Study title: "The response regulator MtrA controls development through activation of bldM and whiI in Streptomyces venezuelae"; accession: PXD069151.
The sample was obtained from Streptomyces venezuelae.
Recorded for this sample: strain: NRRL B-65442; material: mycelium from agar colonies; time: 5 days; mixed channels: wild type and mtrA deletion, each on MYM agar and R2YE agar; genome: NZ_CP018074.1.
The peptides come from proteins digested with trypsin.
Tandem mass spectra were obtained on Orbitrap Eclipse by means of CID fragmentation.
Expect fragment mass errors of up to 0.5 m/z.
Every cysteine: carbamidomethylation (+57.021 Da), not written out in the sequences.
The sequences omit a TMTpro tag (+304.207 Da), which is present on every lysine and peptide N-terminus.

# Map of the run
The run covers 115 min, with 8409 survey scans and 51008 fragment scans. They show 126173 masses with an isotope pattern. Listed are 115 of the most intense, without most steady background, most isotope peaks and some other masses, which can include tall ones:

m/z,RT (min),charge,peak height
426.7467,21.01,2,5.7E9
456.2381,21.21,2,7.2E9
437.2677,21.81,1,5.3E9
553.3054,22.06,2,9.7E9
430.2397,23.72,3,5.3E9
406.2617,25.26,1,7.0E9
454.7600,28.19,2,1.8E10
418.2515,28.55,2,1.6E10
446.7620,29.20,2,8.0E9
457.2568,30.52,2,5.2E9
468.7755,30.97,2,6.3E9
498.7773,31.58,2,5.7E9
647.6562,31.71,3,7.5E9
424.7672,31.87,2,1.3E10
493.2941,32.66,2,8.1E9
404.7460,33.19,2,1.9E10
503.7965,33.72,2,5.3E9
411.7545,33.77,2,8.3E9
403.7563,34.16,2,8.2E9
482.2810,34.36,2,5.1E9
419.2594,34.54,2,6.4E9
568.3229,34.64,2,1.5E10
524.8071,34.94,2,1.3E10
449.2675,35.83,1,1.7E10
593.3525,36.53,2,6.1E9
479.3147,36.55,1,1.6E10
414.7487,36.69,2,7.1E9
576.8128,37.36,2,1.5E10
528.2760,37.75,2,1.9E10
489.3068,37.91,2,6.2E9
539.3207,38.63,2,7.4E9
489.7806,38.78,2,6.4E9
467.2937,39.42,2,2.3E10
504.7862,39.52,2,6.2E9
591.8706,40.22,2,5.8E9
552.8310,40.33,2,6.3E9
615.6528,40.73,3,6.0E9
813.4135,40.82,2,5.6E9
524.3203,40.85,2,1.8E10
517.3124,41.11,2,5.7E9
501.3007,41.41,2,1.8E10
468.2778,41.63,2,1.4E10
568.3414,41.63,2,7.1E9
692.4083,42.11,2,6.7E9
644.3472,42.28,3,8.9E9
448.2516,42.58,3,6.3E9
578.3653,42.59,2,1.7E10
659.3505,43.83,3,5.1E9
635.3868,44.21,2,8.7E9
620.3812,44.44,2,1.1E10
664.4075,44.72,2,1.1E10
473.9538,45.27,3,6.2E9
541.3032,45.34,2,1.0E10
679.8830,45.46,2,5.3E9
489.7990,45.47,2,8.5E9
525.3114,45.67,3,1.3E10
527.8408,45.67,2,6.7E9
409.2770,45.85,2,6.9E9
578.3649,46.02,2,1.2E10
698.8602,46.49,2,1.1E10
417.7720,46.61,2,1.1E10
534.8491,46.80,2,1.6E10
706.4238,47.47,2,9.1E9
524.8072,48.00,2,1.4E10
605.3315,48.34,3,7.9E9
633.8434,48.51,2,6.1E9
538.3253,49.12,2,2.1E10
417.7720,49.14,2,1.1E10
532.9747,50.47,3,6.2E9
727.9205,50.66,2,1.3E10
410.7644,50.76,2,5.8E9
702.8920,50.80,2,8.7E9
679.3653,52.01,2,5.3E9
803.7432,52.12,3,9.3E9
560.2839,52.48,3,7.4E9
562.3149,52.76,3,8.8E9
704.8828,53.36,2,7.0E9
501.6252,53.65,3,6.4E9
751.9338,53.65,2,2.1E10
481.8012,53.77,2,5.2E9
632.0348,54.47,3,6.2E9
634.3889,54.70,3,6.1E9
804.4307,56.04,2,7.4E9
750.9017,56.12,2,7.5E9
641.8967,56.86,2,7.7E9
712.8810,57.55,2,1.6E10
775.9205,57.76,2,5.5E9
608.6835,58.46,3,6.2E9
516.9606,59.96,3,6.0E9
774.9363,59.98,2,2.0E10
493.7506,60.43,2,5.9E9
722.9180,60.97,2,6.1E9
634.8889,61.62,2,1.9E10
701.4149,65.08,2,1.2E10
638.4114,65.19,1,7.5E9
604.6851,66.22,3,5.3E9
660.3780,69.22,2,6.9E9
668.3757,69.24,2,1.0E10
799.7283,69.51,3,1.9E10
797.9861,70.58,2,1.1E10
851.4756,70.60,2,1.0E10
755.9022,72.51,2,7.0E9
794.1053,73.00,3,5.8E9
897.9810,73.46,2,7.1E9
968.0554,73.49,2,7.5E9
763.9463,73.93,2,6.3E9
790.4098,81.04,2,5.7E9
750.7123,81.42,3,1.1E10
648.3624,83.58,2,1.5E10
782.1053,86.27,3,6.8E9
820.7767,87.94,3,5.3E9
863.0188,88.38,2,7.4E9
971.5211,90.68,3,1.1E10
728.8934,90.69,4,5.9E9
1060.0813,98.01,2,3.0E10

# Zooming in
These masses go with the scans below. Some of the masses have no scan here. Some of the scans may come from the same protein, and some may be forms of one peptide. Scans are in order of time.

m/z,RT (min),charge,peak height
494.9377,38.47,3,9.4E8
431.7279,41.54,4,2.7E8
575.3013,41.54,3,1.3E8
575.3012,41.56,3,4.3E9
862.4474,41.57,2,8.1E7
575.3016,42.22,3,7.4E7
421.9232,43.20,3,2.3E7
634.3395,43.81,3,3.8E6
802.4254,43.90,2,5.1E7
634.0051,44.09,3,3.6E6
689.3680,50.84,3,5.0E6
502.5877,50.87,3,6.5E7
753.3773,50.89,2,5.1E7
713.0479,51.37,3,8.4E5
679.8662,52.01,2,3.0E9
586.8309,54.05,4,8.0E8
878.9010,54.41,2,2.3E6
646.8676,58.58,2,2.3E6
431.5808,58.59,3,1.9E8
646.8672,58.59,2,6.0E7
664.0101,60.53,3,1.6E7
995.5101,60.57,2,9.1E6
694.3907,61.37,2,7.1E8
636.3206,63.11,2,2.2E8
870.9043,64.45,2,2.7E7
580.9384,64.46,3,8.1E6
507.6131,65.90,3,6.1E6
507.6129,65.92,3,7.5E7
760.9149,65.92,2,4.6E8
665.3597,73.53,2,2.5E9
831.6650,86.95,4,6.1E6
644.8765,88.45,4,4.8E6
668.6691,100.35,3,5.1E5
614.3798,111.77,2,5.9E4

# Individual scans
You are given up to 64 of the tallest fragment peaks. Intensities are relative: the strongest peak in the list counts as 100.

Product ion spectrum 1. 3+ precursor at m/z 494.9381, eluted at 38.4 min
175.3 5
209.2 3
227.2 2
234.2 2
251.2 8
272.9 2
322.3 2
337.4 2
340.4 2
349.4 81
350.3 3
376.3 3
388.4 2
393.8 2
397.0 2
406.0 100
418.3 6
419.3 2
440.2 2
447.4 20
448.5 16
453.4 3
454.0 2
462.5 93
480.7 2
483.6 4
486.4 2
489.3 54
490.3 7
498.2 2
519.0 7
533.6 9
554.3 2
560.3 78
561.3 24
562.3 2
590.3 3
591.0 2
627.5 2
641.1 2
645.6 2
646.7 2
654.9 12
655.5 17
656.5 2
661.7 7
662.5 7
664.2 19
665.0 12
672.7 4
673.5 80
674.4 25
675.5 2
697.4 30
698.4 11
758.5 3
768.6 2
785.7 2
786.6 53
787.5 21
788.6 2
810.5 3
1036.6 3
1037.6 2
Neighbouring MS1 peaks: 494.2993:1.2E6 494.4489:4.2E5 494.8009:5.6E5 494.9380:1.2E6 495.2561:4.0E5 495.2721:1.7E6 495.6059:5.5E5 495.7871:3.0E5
Proposed peptides:
1. AAPEIHAANER - 99%
Source protein: Phosphohydrolase (DEJ46_15980, A0A5P2AQ46)
Peak assignments:
  175.3 y1
  349.4 y6(2+)
  376.3 b1
  406.0 y7(2+)
  418.3 y3
  447.4 b2
  453.4 b6-18(2+)
  462.5 b6(2+)
  489.3 y4
  490.3 y4 M+1
  519.0 y9(2+)
  533.6 b8(2+)
  560.3 y5
  561.3 y5 M+1
  590.3 b9(2+)
  654.9 b10(2+)
  673.5 b4
  674.4 b4 M+1
  697.4 y6
  698.4 y6 M+1
  786.6 b5
  787.5 b5 M+1
  810.5 y7
  1036.6 y9
  1037.6 y9 M+1

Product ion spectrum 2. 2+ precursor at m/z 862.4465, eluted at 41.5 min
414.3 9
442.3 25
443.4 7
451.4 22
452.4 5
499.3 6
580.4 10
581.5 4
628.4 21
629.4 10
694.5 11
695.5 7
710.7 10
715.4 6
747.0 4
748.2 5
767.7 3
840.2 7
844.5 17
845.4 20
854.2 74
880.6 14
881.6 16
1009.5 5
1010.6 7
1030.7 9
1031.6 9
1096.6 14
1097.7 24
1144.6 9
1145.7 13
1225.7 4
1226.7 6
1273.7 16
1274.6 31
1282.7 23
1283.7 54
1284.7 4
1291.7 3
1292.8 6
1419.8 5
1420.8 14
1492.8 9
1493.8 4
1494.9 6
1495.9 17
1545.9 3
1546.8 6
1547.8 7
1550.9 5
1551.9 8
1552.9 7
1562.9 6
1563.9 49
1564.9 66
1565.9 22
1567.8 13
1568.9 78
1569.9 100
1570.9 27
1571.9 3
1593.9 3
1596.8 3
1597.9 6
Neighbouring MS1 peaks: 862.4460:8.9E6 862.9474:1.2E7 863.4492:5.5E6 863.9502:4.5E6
Proposed peptides:
1. HGESEWNEK - 99%
Source protein: 2,3-bisphosphoglycerate-dependent phosphoglycerate mutase (gpmA, A0A5P2ASJ4)
Peak assignments:
  414.3 a1
  442.3 b1
  443.4 b1 M+1
  451.4 y1
  452.4 y1 M+1
  499.3 b2
  580.4 y2
  581.5 y2 M+1
  628.4 b3
  629.4 b3 M+1
  694.5 y3
  695.5 y3 M+1
  715.4 b4
  844.5 b5
  880.6 y4
  1009.5 y5
  1030.7 b6
  1096.6 y6
  1144.6 b7
  1225.7 y7
  1273.7 b8
  1282.7 y8

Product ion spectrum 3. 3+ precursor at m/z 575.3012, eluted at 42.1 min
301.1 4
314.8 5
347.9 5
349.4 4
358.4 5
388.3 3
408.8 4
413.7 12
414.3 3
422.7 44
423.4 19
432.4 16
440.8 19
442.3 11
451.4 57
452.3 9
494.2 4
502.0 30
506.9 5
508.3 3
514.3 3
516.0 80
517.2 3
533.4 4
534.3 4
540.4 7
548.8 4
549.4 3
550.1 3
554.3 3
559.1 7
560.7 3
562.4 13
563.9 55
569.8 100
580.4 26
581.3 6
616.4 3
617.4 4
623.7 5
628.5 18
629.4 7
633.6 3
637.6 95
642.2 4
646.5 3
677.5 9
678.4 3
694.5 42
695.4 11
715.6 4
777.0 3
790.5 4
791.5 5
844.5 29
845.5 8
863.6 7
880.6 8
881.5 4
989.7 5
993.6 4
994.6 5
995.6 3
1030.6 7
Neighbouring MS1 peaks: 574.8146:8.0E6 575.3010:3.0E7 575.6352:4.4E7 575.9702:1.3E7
Same neutral mass as scan 2, at another charge. Recurring here: that scan's b1, b4, b5, b6, y1, y2, y3 and y4.
Proposed peptides:
1. HGESEWNEK - 99%
Source protein: 2,3-bisphosphoglycerate-dependent phosphoglycerate mutase (gpmA, A0A5P2ASJ4)
Peak assignments:
  358.4 b4(2+)
  413.7 b5-18(2+)
  422.7 b5(2+)
  440.8 y4(2+)
  442.3 b1
  451.4 y1
  452.3 y1 M+1
  516.0 b6(2+)
  562.4 y2-18
  563.9 b7-18(2+)
  580.4 y2
  581.3 y2 M+1
  628.5 b8-18(2+) or b3
  637.6 b8(2+)
  677.5 y3-17
  678.4 y3-17 M+1
  694.5 y3
  695.4 y3 M+1
  715.6 b4
  844.5 b5
  845.5 b5 M+1
  880.6 y4
  881.5 y4 M+1
  1030.6 b6

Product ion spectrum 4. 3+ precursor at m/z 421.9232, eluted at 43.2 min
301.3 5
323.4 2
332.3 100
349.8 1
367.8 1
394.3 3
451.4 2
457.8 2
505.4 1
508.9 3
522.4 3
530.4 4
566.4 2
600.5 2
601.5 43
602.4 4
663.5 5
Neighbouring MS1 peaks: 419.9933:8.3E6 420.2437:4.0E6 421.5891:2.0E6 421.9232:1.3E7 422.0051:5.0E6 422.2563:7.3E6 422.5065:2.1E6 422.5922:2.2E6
Proposed peptides:
1. PAGAPDK - 99%
Source protein: 3-hydroxyacyl-CoA dehydrogenase (DEJ46_09185, A0A5P2ALV7)
Peak assignments:
  301.3 b4(2+)
  332.3 y3(2+)
  451.4 y1
  530.4 b3
  566.4 y2
  601.5 b4
  602.4 b4 M+1
  663.5 y3

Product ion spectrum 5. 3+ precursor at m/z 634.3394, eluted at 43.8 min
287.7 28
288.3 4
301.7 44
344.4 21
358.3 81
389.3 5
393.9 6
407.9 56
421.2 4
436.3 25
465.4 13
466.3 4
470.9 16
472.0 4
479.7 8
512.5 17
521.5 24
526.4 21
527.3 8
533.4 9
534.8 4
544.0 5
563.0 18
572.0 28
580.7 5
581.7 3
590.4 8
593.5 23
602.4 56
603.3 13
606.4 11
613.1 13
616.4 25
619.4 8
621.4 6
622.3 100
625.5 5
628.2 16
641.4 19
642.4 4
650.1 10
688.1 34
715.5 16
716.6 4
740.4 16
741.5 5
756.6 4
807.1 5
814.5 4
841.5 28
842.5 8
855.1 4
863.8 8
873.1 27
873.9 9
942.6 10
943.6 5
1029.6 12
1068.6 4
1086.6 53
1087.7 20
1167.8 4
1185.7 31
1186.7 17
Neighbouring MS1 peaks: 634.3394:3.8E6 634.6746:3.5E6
Proposed peptides:
1. CHIVGSTTVDHTLR via the M+1 peak - 99%
Source protein: Cysteine synthase (DEJ46_05615, A0A5P2AKC1)
Peak assignments:
  288.3 y2
  301.7 b2(2+)
  358.3 b3(2+)
  389.3 y3
  407.9 b4(2+)
  421.2 y7(2+)
  436.3 b5(2+)
  465.4 b1
  466.3 b1 M+1
  521.5 b7-18(2+)
  526.4 y4
  527.3 y4 M+1
  534.8 y10-18(2+)
  544.0 y10(2+)
  572.0 b8-18(2+)
  593.5 y11(2+)
  602.4 b2
  603.3 b2 M+1
  621.4 b9-18(2+)
  628.2 precursor-18(3+)
  641.4 y5
  642.4 y5 M+1
  650.1 y12(2+)
  688.1 b10(2+)
  715.5 b3
  716.6 b3 M+1
  740.4 y6
  741.5 y6 M+1
  756.6 b11(2+)
  807.1 b12(2+)
  814.5 b4
  841.5 y7
  842.5 y7 M+1
  863.8 b13(2+)
  942.6 y8
  943.6 y8 M+1
  1029.6 y9
  1068.6 y10-18
  1086.6 y10
  1087.7 y10 M+1
  1185.7 y11
  1186.7 y11 M+1

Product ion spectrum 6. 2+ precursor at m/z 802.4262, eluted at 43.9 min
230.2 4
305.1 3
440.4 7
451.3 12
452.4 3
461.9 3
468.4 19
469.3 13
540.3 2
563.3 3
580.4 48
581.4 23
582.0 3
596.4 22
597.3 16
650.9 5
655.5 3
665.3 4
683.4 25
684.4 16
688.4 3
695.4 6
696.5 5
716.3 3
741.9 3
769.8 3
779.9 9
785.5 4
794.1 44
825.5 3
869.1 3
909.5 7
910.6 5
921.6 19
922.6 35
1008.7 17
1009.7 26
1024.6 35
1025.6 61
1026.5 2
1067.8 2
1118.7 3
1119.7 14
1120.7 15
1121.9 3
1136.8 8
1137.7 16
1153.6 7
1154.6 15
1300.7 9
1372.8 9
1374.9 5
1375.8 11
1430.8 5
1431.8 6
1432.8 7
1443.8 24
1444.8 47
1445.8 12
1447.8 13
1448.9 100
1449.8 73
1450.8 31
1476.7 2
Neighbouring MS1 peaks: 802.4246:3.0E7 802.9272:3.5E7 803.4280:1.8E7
Proposed peptides:
1. YQSPEDEK - 99%
Source protein: RNA helicase (DEJ49_24195, A0A5P2CPL3)
Peak assignments:
  440.4 a1
  451.3 y1
  452.4 y1 M+1
  468.4 b1
  580.4 y2
  581.4 y2 M+1
  596.4 b2
  655.5 a3
  665.3 b3-18
  683.4 b3
  695.4 y3
  909.5 b5
  921.6 y5
  1008.7 y6
  1024.6 b6
  1118.7 y7-18
  1136.8 y7
  1153.6 b7

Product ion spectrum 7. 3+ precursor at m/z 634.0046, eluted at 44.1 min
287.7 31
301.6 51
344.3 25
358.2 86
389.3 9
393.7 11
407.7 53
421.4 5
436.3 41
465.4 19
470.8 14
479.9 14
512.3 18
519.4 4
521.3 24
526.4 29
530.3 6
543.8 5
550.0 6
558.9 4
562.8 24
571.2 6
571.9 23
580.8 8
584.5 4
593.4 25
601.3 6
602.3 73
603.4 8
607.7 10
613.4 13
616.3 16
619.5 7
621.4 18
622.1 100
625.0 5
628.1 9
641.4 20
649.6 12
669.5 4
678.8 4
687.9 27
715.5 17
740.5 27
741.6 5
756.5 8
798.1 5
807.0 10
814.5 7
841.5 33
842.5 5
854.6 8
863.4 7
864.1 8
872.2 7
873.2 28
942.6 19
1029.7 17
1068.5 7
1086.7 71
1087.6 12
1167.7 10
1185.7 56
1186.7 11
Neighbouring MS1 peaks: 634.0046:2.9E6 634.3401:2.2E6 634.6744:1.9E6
Proposed peptides:
1. CHIVGSTTVDHTLR - 99%
Source protein: Cysteine synthase (DEJ46_05615, A0A5P2AKC1)
Peak assignments:
  301.6 b2(2+)
  344.3 y9(3+)
  358.2 b3(2+)
  389.3 y3
  407.7 b4(2+)
  421.4 y7(2+)
  436.3 b5(2+)
  465.4 b1
  479.9 b6(2+)
  526.4 y4
  530.3 b7(2+)
  543.8 y10(2+)
  571.9 b8-18(2+)
  580.8 b8(2+)
  593.4 y11(2+)
  602.3 b2
  603.4 b2 M+1
  628.1 precursor-18(3+)
  641.4 y5
  687.9 b10(2+)
  715.5 b3
  740.5 y6
  741.6 y6 M+1
  756.5 b11(2+)
  798.1 b12-18(2+)
  807.0 b12(2+)
  814.5 b4
  841.5 y7
  842.5 y7 M+1
  854.6 b13-18(2+) or b5-17
  863.4 b13(2+)
  942.6 y8
  1029.7 y9
  1086.7 y10
  1087.6 y10 M+1
  1167.7 y11-18
  1185.7 y11
  1186.7 y11 M+1

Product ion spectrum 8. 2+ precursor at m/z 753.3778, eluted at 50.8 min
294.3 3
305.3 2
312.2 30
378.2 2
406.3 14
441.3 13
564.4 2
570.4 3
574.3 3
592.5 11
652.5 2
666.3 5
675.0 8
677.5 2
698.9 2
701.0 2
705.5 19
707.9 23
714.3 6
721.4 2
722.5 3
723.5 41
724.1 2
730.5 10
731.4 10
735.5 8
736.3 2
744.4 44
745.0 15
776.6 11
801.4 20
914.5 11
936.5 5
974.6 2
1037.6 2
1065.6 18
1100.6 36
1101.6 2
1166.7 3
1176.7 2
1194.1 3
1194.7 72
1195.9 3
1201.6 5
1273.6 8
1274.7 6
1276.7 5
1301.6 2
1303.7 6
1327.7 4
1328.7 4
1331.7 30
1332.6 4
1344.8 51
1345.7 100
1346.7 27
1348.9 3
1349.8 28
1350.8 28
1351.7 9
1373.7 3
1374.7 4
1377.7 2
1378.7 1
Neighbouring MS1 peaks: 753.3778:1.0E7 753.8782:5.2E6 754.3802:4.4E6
Proposed peptides:
1. TWLACEEHR - 99%
Source protein: Acetone carboxylase (DEJ51_07275, A0A5P2DG52)
Peak assignments:
  294.3 y2-18
  312.2 y2
  406.3 b1
  441.3 y3
  564.4 a2
  570.4 y4
  574.3 b2-18
  592.5 b2
  677.5 a3
  705.5 b3
  730.5 y5
  744.4 precursor-18(2+)
  776.6 b4
  801.4 y6
  914.5 y7
  936.5 b5
  1037.6 a6
  1065.6 b6
  1100.6 y8
  1101.6 y8 M+1
  1166.7 a7
  1176.7 b7-18
  1194.7 b7
  1195.9 b7 M+1
  1303.7 a8
  1331.7 b8
  1332.6 b8 M+1

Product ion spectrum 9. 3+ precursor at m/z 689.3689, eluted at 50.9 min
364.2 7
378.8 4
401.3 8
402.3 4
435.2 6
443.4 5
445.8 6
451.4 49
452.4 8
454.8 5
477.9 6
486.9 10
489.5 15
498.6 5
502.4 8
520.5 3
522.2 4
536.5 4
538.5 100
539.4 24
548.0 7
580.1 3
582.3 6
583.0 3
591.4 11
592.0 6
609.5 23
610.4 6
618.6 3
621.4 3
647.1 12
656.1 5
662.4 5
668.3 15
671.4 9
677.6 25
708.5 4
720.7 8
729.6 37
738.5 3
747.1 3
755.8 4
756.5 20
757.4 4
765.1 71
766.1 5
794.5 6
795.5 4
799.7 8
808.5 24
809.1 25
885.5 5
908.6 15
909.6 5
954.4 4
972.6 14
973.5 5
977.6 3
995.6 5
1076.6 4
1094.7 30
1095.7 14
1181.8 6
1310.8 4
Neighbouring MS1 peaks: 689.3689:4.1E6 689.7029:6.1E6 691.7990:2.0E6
Proposed peptides:
1. TNTSSLSVSEM[+15.9949]ASK - 99%
Source protein: 3-hydroxyacyl-CoA dehydrogenase (DEJ46_09185, A0A5P2ALV7)
Peak assignments:
  378.8 y4(2+)
  443.4 y5(2+)
  451.4 y1
  452.4 y1 M+1
  486.9 y6(2+)
  489.5 b7-18(2+)
  502.4 b2-18
  536.5 y7(2+)
  538.5 y2
  539.4 y2 M+1
  548.0 b8(2+)
  580.1 y8(2+)
  582.3 b9-18(2+)
  591.4 b9(2+) or y3-18
  609.5 y3
  610.4 y3 M+1
  621.4 b3
  647.1 b10-18(2+)
  708.5 b4
  729.6 b11(2+)
  738.5 y4-18
  756.5 y4
  757.4 y4 M+1
  765.1 b12(2+)
  799.7 b13-18(2+)
  808.5 b13(2+)
  885.5 y5
  908.6 b6
  909.6 b6 M+1
  972.6 y6
  973.5 y6 M+1
  977.6 b7-18
  995.6 b7
  1076.6 b8-18
  1094.7 b8
  1095.7 b8 M+1
  1181.8 b9
  1310.8 b10

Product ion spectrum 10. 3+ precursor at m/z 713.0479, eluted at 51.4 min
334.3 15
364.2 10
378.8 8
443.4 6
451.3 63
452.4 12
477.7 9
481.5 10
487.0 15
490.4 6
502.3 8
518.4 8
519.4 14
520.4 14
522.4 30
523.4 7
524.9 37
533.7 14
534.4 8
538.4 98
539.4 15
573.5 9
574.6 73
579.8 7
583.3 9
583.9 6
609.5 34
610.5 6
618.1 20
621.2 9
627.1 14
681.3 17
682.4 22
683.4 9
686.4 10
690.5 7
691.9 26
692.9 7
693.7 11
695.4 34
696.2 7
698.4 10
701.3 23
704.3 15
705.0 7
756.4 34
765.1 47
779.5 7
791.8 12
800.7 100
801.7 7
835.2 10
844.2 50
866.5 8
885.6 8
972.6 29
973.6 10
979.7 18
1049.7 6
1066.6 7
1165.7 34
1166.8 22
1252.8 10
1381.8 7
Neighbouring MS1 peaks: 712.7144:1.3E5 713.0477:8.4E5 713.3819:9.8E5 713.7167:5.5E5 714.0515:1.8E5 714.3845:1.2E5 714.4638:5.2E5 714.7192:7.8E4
Relative to scan 9, this peptide measures about 71.04 Da heavier. Shared peaks include scan 9's y3, y4, y4(2+), y5, y5(2+), y6, y6(2+) and y8(2+). Shifted by that mass, divided by the ion's charge: that scan's b4 to 779.5 (b5 here), b6 to 979.7 (b7 here), b7 to 1066.6 (b8 here), b8 to 1165.7 (b9 here), b8(2+) to 583.3 (b9(2+) here).
Proposed peptides:
1. ATNTSSLSVSEM[+15.9949]ASK - 99%
Source protein: 3-hydroxyacyl-CoA dehydrogenase (DEJ46_09185, A0A5P2ALV7)
Peak assignments:
  378.8 y4(2+)
  443.4 y5(2+)
  451.3 y1
  452.4 y1 M+1
  481.5 b7-18(2+)
  487.0 y6(2+)
  490.4 b7(2+)
  524.9 b8-18(2+)
  533.7 b8(2+)
  538.4 y2
  539.4 y2 M+1
  573.5 b3-18
  574.6 b9-18(2+)
  579.8 y8(2+)
  583.3 b9(2+)
  609.5 y3
  610.5 y3 M+1
  618.1 b10-18(2+)
  627.1 b10(2+)
  682.4 b11-18(2+)
  756.4 y4
  765.1 b12(2+)
  779.5 b5
  800.7 b13(2+)
  835.2 b14-18(2+)
  844.2 b14(2+)
  866.5 b6
  885.6 y5
  972.6 y6
  973.6 y6 M+1
  979.7 b7
  1049.7 b8-17
  1066.6 b8
  1165.7 b9
  1166.8 b9 M+1
  1252.8 b10
  1381.8 b11

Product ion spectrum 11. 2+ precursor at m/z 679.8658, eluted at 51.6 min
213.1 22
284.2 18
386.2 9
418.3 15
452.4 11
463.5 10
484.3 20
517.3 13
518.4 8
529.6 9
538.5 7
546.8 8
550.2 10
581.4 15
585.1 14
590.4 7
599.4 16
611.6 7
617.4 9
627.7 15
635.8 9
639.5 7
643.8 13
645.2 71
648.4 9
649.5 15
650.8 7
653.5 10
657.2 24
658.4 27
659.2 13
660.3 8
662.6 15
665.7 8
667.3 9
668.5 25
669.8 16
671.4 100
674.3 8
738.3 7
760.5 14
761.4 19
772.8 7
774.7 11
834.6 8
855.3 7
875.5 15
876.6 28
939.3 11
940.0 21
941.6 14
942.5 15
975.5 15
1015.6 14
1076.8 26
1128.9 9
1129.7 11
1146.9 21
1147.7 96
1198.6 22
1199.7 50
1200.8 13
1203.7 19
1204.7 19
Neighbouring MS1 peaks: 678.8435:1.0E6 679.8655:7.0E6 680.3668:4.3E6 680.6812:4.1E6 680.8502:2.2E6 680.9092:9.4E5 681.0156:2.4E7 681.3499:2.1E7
Proposed peptides:
1. LVQDDVTAHG - 99%
Source protein: Serine hydroxymethyltransferase (glyA, A0A5P2AU07)
Peak assignments:
  213.1 y2
  284.2 y3
  418.3 b1
  484.3 y5
  517.3 b2
  599.4 y6
  617.4 a3
  645.2 b3
  760.5 b4
  875.5 b5
  941.6 y9
  1146.9 b8

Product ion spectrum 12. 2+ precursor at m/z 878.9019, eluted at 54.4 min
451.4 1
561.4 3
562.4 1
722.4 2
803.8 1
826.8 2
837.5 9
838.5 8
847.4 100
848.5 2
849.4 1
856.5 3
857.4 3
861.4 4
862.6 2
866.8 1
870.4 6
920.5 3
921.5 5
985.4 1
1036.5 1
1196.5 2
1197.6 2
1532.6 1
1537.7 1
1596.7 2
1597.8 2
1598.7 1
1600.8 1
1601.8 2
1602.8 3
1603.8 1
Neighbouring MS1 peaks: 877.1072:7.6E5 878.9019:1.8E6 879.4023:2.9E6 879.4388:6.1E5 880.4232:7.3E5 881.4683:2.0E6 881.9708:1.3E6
Proposed peptides:
1. CSAVDM[+15.9949]PDEWAR - 90%
Source protein: Nuclear transport factor 2 family protein (DEJ46_08445, A0A5P2ALJ7)
Peak assignments:
  561.4 y4
  562.4 y4 M+1
  722.4 b4
  837.5 b5
  920.5 y7
  1196.5 b8

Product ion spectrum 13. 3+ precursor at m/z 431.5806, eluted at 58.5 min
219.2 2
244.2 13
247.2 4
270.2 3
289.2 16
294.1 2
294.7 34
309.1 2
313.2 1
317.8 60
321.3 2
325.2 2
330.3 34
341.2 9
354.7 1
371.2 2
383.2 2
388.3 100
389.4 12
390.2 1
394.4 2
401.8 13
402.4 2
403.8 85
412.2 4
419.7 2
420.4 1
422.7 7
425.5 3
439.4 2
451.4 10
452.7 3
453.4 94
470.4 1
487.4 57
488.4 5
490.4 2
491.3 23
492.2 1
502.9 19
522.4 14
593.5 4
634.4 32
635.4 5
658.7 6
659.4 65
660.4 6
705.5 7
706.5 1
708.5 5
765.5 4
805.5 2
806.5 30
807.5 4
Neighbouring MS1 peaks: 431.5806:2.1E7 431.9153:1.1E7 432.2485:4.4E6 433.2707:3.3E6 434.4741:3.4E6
Proposed peptides:
1. DAPAFVVNR - 99%
Source protein: 3-hydroxyacyl-CoA dehydrogenase (DEJ46_09185, A0A5P2ALV7)
Peak assignments:
  244.2 y4(2+)
  289.2 y2
  294.7 b3(2+)
  317.8 y5(2+)
  330.3 b4(2+)
  388.3 y3
  389.4 y3 M+1
  401.8 y7(2+)
  403.8 b5(2+)
  453.4 b6(2+)
  487.4 y4
  488.4 y4 M+1
  491.3 b2
  492.2 b2 M+1
  502.9 b7(2+)
  634.4 y5
  635.4 y5 M+1
  659.4 b4
  660.4 b4 M+1
  705.5 y6
  706.5 y6 M+1
  806.5 b5
  807.5 b5 M+1

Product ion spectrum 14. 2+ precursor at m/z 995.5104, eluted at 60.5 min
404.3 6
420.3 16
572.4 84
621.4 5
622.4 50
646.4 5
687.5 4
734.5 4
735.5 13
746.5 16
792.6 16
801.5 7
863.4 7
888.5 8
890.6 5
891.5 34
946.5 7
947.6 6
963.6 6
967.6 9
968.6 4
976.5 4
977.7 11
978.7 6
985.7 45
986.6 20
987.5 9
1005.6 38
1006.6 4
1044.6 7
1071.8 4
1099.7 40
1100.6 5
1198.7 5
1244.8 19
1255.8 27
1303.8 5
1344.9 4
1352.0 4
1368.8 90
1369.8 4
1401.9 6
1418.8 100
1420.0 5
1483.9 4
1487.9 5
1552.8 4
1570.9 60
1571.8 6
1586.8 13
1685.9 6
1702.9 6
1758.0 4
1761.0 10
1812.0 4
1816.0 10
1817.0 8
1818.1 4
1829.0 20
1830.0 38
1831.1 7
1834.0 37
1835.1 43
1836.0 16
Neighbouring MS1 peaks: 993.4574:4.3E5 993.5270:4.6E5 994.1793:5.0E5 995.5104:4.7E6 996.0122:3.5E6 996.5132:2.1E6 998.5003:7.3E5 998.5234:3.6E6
Proposed peptides:
1. DSDLGVNPSNDGNIIR - 99%
Source protein: Ribosome-recycling factor (frr, A0A5P2BH97)
Peak assignments:
  420.3 b1
  572.4 y5
  622.4 b3
  687.5 y6
  735.5 b4
  792.6 b5
  801.5 y7
  888.5 y8
  891.5 b6
  967.6 y9-18
  977.7 a7
  985.7 y9
  1005.6 b7
  1006.6 b7 M+1
  1099.7 y10
  1100.6 y10 M+1
  1198.7 y11
  1255.8 y12
  1303.8 b10
  1368.8 y13
  1369.8 y13 M+1
  1401.9 b11-17
  1418.8 b11
  1420.0 b11 M+1
  1483.9 y14
  1552.8 y15-18
  1570.9 y15
  1685.9 b14-17
  1702.9 b14
  1816.0 b15
  1817.0 b15 M+1

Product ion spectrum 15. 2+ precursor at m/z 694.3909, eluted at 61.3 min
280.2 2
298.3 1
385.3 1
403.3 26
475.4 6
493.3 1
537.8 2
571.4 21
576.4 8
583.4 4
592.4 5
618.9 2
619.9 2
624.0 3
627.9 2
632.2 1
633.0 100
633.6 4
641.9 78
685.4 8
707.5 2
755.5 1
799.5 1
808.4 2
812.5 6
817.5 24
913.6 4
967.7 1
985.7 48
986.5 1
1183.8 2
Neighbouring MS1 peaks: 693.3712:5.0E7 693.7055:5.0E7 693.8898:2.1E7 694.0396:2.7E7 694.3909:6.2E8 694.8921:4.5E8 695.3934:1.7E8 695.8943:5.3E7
Proposed peptides:
1. GLTGPSPAPTVS - 99%
Source protein: Endoribonuclease YbeY (ybeY, A0A5P2B9I5)
Peak assignments:
  403.3 y4
  475.4 b2
  571.4 y6
  576.4 b3
  633.6 b4
  685.4 precursor-18(2+)
  799.5 b6-18
  812.5 y9
  817.5 b6
  913.6 y10
  967.7 b8-18
  985.7 b8
  986.5 b8 M+1
  1183.8 b10

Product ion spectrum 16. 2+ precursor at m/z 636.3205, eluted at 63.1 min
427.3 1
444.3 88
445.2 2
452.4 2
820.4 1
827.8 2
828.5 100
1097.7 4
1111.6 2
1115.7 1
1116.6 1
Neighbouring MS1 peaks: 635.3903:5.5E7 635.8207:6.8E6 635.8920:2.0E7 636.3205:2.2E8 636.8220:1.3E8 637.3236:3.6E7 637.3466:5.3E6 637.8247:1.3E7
Proposed peptides:
1. FGGFDPGDR - 90%
Source protein: ATP-dependent RecD2 DNA helicase-like helix-hairpin-helix domain-containing protein (DEJ51_06460, A0A5P2DFI5)
Peak assignments:
  427.3 y4-17
  444.3 y4
  445.2 y4 M+1
  452.4 b1
  820.4 y8
  828.5 b5
  1097.7 b8

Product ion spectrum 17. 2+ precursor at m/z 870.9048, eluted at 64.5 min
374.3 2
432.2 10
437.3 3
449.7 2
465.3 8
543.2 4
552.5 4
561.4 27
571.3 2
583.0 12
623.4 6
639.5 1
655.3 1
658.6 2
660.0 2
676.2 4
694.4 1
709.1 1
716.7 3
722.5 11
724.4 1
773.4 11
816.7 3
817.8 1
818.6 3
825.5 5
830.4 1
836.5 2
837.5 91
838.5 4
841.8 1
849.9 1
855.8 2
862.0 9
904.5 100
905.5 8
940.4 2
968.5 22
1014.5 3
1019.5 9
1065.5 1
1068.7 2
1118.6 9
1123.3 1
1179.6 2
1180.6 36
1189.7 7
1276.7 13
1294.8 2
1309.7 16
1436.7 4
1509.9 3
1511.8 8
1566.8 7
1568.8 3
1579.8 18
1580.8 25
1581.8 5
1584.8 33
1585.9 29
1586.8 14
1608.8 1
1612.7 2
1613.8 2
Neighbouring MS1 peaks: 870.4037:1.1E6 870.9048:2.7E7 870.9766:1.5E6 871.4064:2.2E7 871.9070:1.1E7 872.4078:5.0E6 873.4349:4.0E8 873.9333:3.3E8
Compared with scan 12, this peptide measures about 15.99 Da lighter. Recurring here: that scan's b4, b5 and y4. Moved by the same mass: that scan's b8 to 1180.6, y7 to 904.5.
Proposed peptides:
1. CSAVDMPDEWAR - 99%
Source protein: Nuclear transport factor 2 family protein (DEJ46_08445, A0A5P2ALJ7)
Peak assignments:
  432.2 y3
  437.3 a1
  465.3 b1
  552.5 b2
  561.4 y4
  623.4 b3
  722.5 b4
  773.4 y6
  837.5 b5
  838.5 b5 M+1
  862.0 precursor-18(2+)
  904.5 y7
  905.5 y7 M+1
  968.5 b6
  1019.5 y8
  1118.6 y9
  1180.6 b8
  1189.7 y10
  1276.7 y11
  1309.7 b9
  1566.8 b11

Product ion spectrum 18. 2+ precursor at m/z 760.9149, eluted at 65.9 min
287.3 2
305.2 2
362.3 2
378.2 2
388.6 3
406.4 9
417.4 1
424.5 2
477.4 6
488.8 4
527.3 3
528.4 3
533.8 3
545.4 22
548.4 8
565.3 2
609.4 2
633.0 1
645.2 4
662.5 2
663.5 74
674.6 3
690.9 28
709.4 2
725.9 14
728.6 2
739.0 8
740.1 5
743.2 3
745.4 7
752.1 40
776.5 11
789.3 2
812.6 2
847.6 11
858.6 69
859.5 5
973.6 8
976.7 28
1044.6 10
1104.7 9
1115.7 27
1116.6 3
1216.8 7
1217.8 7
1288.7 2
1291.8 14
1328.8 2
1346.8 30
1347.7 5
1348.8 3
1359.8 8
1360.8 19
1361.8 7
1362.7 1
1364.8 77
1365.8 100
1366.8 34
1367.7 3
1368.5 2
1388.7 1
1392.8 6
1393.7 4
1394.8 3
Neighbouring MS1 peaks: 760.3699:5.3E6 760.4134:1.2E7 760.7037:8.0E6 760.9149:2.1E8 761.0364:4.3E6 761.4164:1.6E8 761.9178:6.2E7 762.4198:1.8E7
Proposed peptides:
1. TAADIAEQLER - 99%
Source protein: RNA helicase (DEJ49_24195, A0A5P2CPL3)
Peak assignments:
  287.3 y2-17
  406.4 b1
  417.4 y3
  477.4 b2
  527.3 y4-18
  528.4 y4-17
  545.4 y4
  548.4 b3
  663.5 b4
  674.6 y5
  745.4 y6
  752.1 precursor-18(2+)
  776.5 b5
  847.6 b6
  858.6 y7
  859.5 y7 M+1
  973.6 y8
  976.7 b7
  1044.6 y9
  1104.7 b8
  1115.7 y10
  1116.6 y10 M+1
  1217.8 b9
  1328.8 b10-18
  1346.8 b10
  1347.7 b10 M+1

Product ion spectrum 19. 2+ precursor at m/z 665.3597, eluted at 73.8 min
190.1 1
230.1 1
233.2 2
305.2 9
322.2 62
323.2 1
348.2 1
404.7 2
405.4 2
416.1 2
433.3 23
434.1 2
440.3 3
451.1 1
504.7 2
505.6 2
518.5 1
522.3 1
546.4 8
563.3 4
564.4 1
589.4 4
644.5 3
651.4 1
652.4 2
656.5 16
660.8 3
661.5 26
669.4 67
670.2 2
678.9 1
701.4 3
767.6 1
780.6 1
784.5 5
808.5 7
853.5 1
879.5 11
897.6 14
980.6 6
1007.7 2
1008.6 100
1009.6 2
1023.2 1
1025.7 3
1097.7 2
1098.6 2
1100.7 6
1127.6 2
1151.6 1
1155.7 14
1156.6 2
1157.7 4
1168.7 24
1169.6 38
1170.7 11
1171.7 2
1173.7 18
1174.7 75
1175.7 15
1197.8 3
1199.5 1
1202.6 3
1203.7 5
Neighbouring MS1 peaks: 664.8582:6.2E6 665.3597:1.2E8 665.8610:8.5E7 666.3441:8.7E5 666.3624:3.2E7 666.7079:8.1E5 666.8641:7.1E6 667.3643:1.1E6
Proposed peptides:
1. QLDFAEFR - 99%
Source protein: Serine hydroxymethyltransferase (glyA, A0A5P2AU07)
Peak assignments:
  305.2 y2-17
  322.2 y2
  405.4 a1
  433.3 b1 or y3-18
  546.4 b2
  644.5 b3-17
  652.4 y5-17
  656.5 precursor-18(2+)
  661.5 b3
  669.4 y5
  670.2 y5 M+1
  784.5 y6
  808.5 b4
  879.5 b5
  897.6 y7
  980.6 a6
  1008.6 b6
  1009.6 b6 M+1
  1155.7 b7
  1156.6 b7 M+1

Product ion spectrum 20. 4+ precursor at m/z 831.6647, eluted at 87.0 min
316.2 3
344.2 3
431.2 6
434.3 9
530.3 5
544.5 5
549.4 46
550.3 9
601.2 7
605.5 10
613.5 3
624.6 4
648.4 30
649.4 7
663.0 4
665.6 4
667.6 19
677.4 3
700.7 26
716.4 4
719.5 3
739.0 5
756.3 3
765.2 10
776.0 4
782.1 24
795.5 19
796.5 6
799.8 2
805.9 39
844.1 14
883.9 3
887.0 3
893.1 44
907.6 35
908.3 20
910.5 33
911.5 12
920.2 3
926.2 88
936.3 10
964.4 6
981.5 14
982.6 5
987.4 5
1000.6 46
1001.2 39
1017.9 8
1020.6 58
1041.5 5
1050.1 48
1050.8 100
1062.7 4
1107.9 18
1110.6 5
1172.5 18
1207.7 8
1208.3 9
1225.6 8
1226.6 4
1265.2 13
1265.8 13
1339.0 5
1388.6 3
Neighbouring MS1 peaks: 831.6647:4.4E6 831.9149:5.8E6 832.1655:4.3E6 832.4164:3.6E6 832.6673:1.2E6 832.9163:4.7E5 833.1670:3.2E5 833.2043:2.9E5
Proposed peptides:
1. SLDVSPALLEQAERGEVDEADFVDCVR - 99%
Source protein: Uncharacterized protein (DEJ46_12235, A0A5P2APL6)
Peak assignments:
  434.3 y3
  549.4 y4
  550.3 y4 M+1
  613.5 y10(2+)
  648.4 y5
  649.4 y5 M+1
  663.0 y11(2+)
  719.5 b4
  765.2 b12(2+)
  795.5 y6
  796.5 y6 M+1
  907.6 b14(2+)
  910.5 y7
  911.5 y7 M+1
  936.3 b15(2+)
  964.4 y8-17
  981.5 y8
  982.6 y8 M+1
  1000.6 b16(2+)
  1050.1 b17(2+)
  1062.7 y18(2+)
  1107.9 b18(2+)
  1110.6 y9
  1172.5 b19(2+)
  1225.6 y10
  1226.6 y10 M+1
  1265.2 b21(2+)
  1339.0 b22(2+)
  1388.6 b23(2+)

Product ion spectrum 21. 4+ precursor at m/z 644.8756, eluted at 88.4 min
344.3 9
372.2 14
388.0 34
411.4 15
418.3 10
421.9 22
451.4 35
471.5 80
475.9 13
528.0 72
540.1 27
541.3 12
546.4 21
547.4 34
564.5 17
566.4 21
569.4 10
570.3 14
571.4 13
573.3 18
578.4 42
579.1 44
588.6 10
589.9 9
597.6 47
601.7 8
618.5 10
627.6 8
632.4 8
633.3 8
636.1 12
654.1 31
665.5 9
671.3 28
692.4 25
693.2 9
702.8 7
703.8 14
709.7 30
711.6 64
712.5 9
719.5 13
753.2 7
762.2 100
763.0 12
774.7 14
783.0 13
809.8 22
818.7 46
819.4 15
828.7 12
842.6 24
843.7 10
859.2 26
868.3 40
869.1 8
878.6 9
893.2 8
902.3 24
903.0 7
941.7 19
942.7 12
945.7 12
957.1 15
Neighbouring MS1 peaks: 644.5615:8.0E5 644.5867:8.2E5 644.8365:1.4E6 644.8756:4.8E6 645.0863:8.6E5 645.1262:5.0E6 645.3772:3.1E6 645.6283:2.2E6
Proposed peptides:
1. LEVPVVLTDIDQERVDK - 99%
Source protein: 3-hydroxyacyl-CoA dehydrogenase (DEJ46_09185, A0A5P2ALV7)
Peak assignments:
  418.3 b1
  451.4 y1
  547.4 b2
  566.4 y2
  578.4 b8(2+)
  597.6 y7(2+)
  618.5 a3
  636.1 b9(2+)
  654.1 y8(2+)
  665.5 y3
  692.4 b10(2+)
  711.6 y9(2+)
  753.2 y10-18(2+)
  762.2 y10(2+)
  818.7 y11(2+)
  842.6 b5
  843.7 b5 M+1
  868.3 y12(2+)
  878.6 b13(2+)
  941.7 b6
  942.7 b6 M+1

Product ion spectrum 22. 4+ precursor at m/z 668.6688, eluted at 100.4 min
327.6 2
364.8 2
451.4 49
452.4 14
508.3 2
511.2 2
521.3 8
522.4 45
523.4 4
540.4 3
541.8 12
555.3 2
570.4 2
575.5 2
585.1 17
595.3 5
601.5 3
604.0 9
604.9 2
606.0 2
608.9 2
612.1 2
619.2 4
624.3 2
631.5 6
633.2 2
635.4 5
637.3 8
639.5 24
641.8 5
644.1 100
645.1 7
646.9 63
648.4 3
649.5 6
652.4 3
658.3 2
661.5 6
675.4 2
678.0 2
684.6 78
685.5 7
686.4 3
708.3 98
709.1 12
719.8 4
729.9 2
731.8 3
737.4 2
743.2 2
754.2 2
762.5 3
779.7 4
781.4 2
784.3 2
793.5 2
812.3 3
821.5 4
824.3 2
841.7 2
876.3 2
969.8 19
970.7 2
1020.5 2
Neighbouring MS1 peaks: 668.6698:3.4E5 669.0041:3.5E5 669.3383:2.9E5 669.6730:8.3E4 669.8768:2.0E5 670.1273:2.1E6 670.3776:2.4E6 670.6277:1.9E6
Proposed peptides: unassigned

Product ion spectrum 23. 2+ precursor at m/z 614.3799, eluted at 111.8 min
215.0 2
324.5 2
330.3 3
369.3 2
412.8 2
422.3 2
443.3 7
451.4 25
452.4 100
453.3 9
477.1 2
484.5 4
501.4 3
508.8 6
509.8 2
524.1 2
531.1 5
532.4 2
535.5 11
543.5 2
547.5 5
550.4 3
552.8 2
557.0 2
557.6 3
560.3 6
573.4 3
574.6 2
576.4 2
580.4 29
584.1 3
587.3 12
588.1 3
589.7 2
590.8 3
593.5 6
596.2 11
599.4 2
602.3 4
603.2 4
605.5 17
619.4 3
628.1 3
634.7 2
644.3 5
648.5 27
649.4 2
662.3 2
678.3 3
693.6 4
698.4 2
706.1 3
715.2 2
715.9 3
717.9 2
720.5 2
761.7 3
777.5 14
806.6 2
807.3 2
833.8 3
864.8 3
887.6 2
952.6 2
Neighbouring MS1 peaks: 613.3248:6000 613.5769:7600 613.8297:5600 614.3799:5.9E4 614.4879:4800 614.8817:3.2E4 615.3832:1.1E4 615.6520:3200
Proposed peptides: no confident match

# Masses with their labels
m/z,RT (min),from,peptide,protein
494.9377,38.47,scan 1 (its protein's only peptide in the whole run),AAPEIHAANER,Phosphohydrolase (A0A5P2AQ46) (rests on one peptide)
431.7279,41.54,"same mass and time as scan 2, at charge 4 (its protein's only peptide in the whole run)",HGESEWNEK,gpmA (rests on one peptide)
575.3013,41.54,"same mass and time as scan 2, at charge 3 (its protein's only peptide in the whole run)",HGESEWNEK,gpmA (rests on one peptide)
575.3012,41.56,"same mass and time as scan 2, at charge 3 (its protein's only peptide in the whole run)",HGESEWNEK,gpmA (rests on one peptide)
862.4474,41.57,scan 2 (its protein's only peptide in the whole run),HGESEWNEK,gpmA (rests on one peptide)
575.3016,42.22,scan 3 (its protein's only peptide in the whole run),HGESEWNEK,gpmA (rests on one peptide)
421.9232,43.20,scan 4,PAGAPDK,3-hydroxyacyl-CoA dehydrogenase (A0A5P2ALV7)
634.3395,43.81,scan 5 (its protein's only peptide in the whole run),CHIVGSTTVDHTLR via the M+1 peak,Cysteine synthase (A0A5P2AKC1) (rests on one peptide)
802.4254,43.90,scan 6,YQSPEDEK,RNA helicase (A0A5P2CPL3)
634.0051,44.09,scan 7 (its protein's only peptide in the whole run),CHIVGSTTVDHTLR,Cysteine synthase (A0A5P2AKC1) (rests on one peptide)
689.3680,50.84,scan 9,TNTSSLSVSEM[+15.9949]ASK,3-hydroxyacyl-CoA dehydrogenase (A0A5P2ALV7)
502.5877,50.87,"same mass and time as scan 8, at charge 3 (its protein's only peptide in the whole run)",TWLACEEHR,Acetone carboxylase (A0A5P2DG52) (rests on one peptide)
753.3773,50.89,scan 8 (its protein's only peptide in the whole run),TWLACEEHR,Acetone carboxylase (A0A5P2DG52) (rests on one peptide)
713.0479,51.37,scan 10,ATNTSSLSVSEM[+15.9949]ASK,3-hydroxyacyl-CoA dehydrogenase (A0A5P2ALV7)
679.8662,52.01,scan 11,LVQDDVTAHG,glyA
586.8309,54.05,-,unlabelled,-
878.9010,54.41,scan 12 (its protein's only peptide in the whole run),CSAVDM[+15.9949]PDEWAR,Nuclear transport factor 2 family protein (A0A5P2ALJ7) (rests on one peptide)
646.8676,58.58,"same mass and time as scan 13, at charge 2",DAPAFVVNR,3-hydroxyacyl-CoA dehydrogenase (A0A5P2ALV7)
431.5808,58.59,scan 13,DAPAFVVNR,3-hydroxyacyl-CoA dehydrogenase (A0A5P2ALV7)
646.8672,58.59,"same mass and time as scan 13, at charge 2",DAPAFVVNR,3-hydroxyacyl-CoA dehydrogenase (A0A5P2ALV7)
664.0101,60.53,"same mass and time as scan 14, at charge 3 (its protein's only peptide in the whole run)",DSDLGVNPSNDGNIIR,frr (rests on one peptide)
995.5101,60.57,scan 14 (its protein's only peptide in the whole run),DSDLGVNPSNDGNIIR,frr (rests on one peptide)
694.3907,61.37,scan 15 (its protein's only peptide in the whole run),GLTGPSPAPTVS,ybeY (rests on one peptide)
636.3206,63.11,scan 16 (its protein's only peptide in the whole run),FGGFDPGDR,ATP-dependent RecD2 DNA helicase-like helix-hairpin-helix domain-containing protein (A0A5P2DFI5) (rests on one peptide)
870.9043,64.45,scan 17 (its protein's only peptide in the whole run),CSAVDMPDEWAR,Nuclear transport factor 2 family protein (A0A5P2ALJ7) (rests on one peptide)
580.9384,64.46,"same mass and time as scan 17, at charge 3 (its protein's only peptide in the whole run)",CSAVDMPDEWAR,Nuclear transport factor 2 family protein (A0A5P2ALJ7) (rests on one peptide)
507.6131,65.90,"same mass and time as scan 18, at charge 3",TAADIAEQLER,RNA helicase (A0A5P2CPL3)
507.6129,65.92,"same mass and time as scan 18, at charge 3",TAADIAEQLER,RNA helicase (A0A5P2CPL3)
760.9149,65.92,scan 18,TAADIAEQLER,RNA helicase (A0A5P2CPL3)
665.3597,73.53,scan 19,QLDFAEFR,glyA
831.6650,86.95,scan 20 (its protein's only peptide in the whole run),SLDVSPALLEQAERGEVDEADFVDCVR,Uncharacterized protein (A0A5P2APL6) (rests on one peptide)
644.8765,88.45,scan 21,LEVPVVLTDIDQERVDK,3-hydroxyacyl-CoA dehydrogenase (A0A5P2ALV7)
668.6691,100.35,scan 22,unlabelled,-
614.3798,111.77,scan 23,unlabelled,-

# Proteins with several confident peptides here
- Scans 4, 9, 10, 13 and 21: 5 peptides of 3-hydroxyacyl-CoA dehydrogenase (DEJ46_09185, A0A5P2ALV7). These scans cover residues 326-332, 361-377, 452-466 and 520-528 of its 712 residues.
- Scans 6 and 18: 2 peptides of RNA helicase (DEJ49_24195, A0A5P2CPL3). These scans cover residues 271-281 and 334-341 of its 936 residues.
- Scans 11 and 19: 2 peptides of Serine hydroxymethyltransferase (glyA, A0A5P2AU07). These scans cover residues 180-187 and 299-308 of its 422 residues.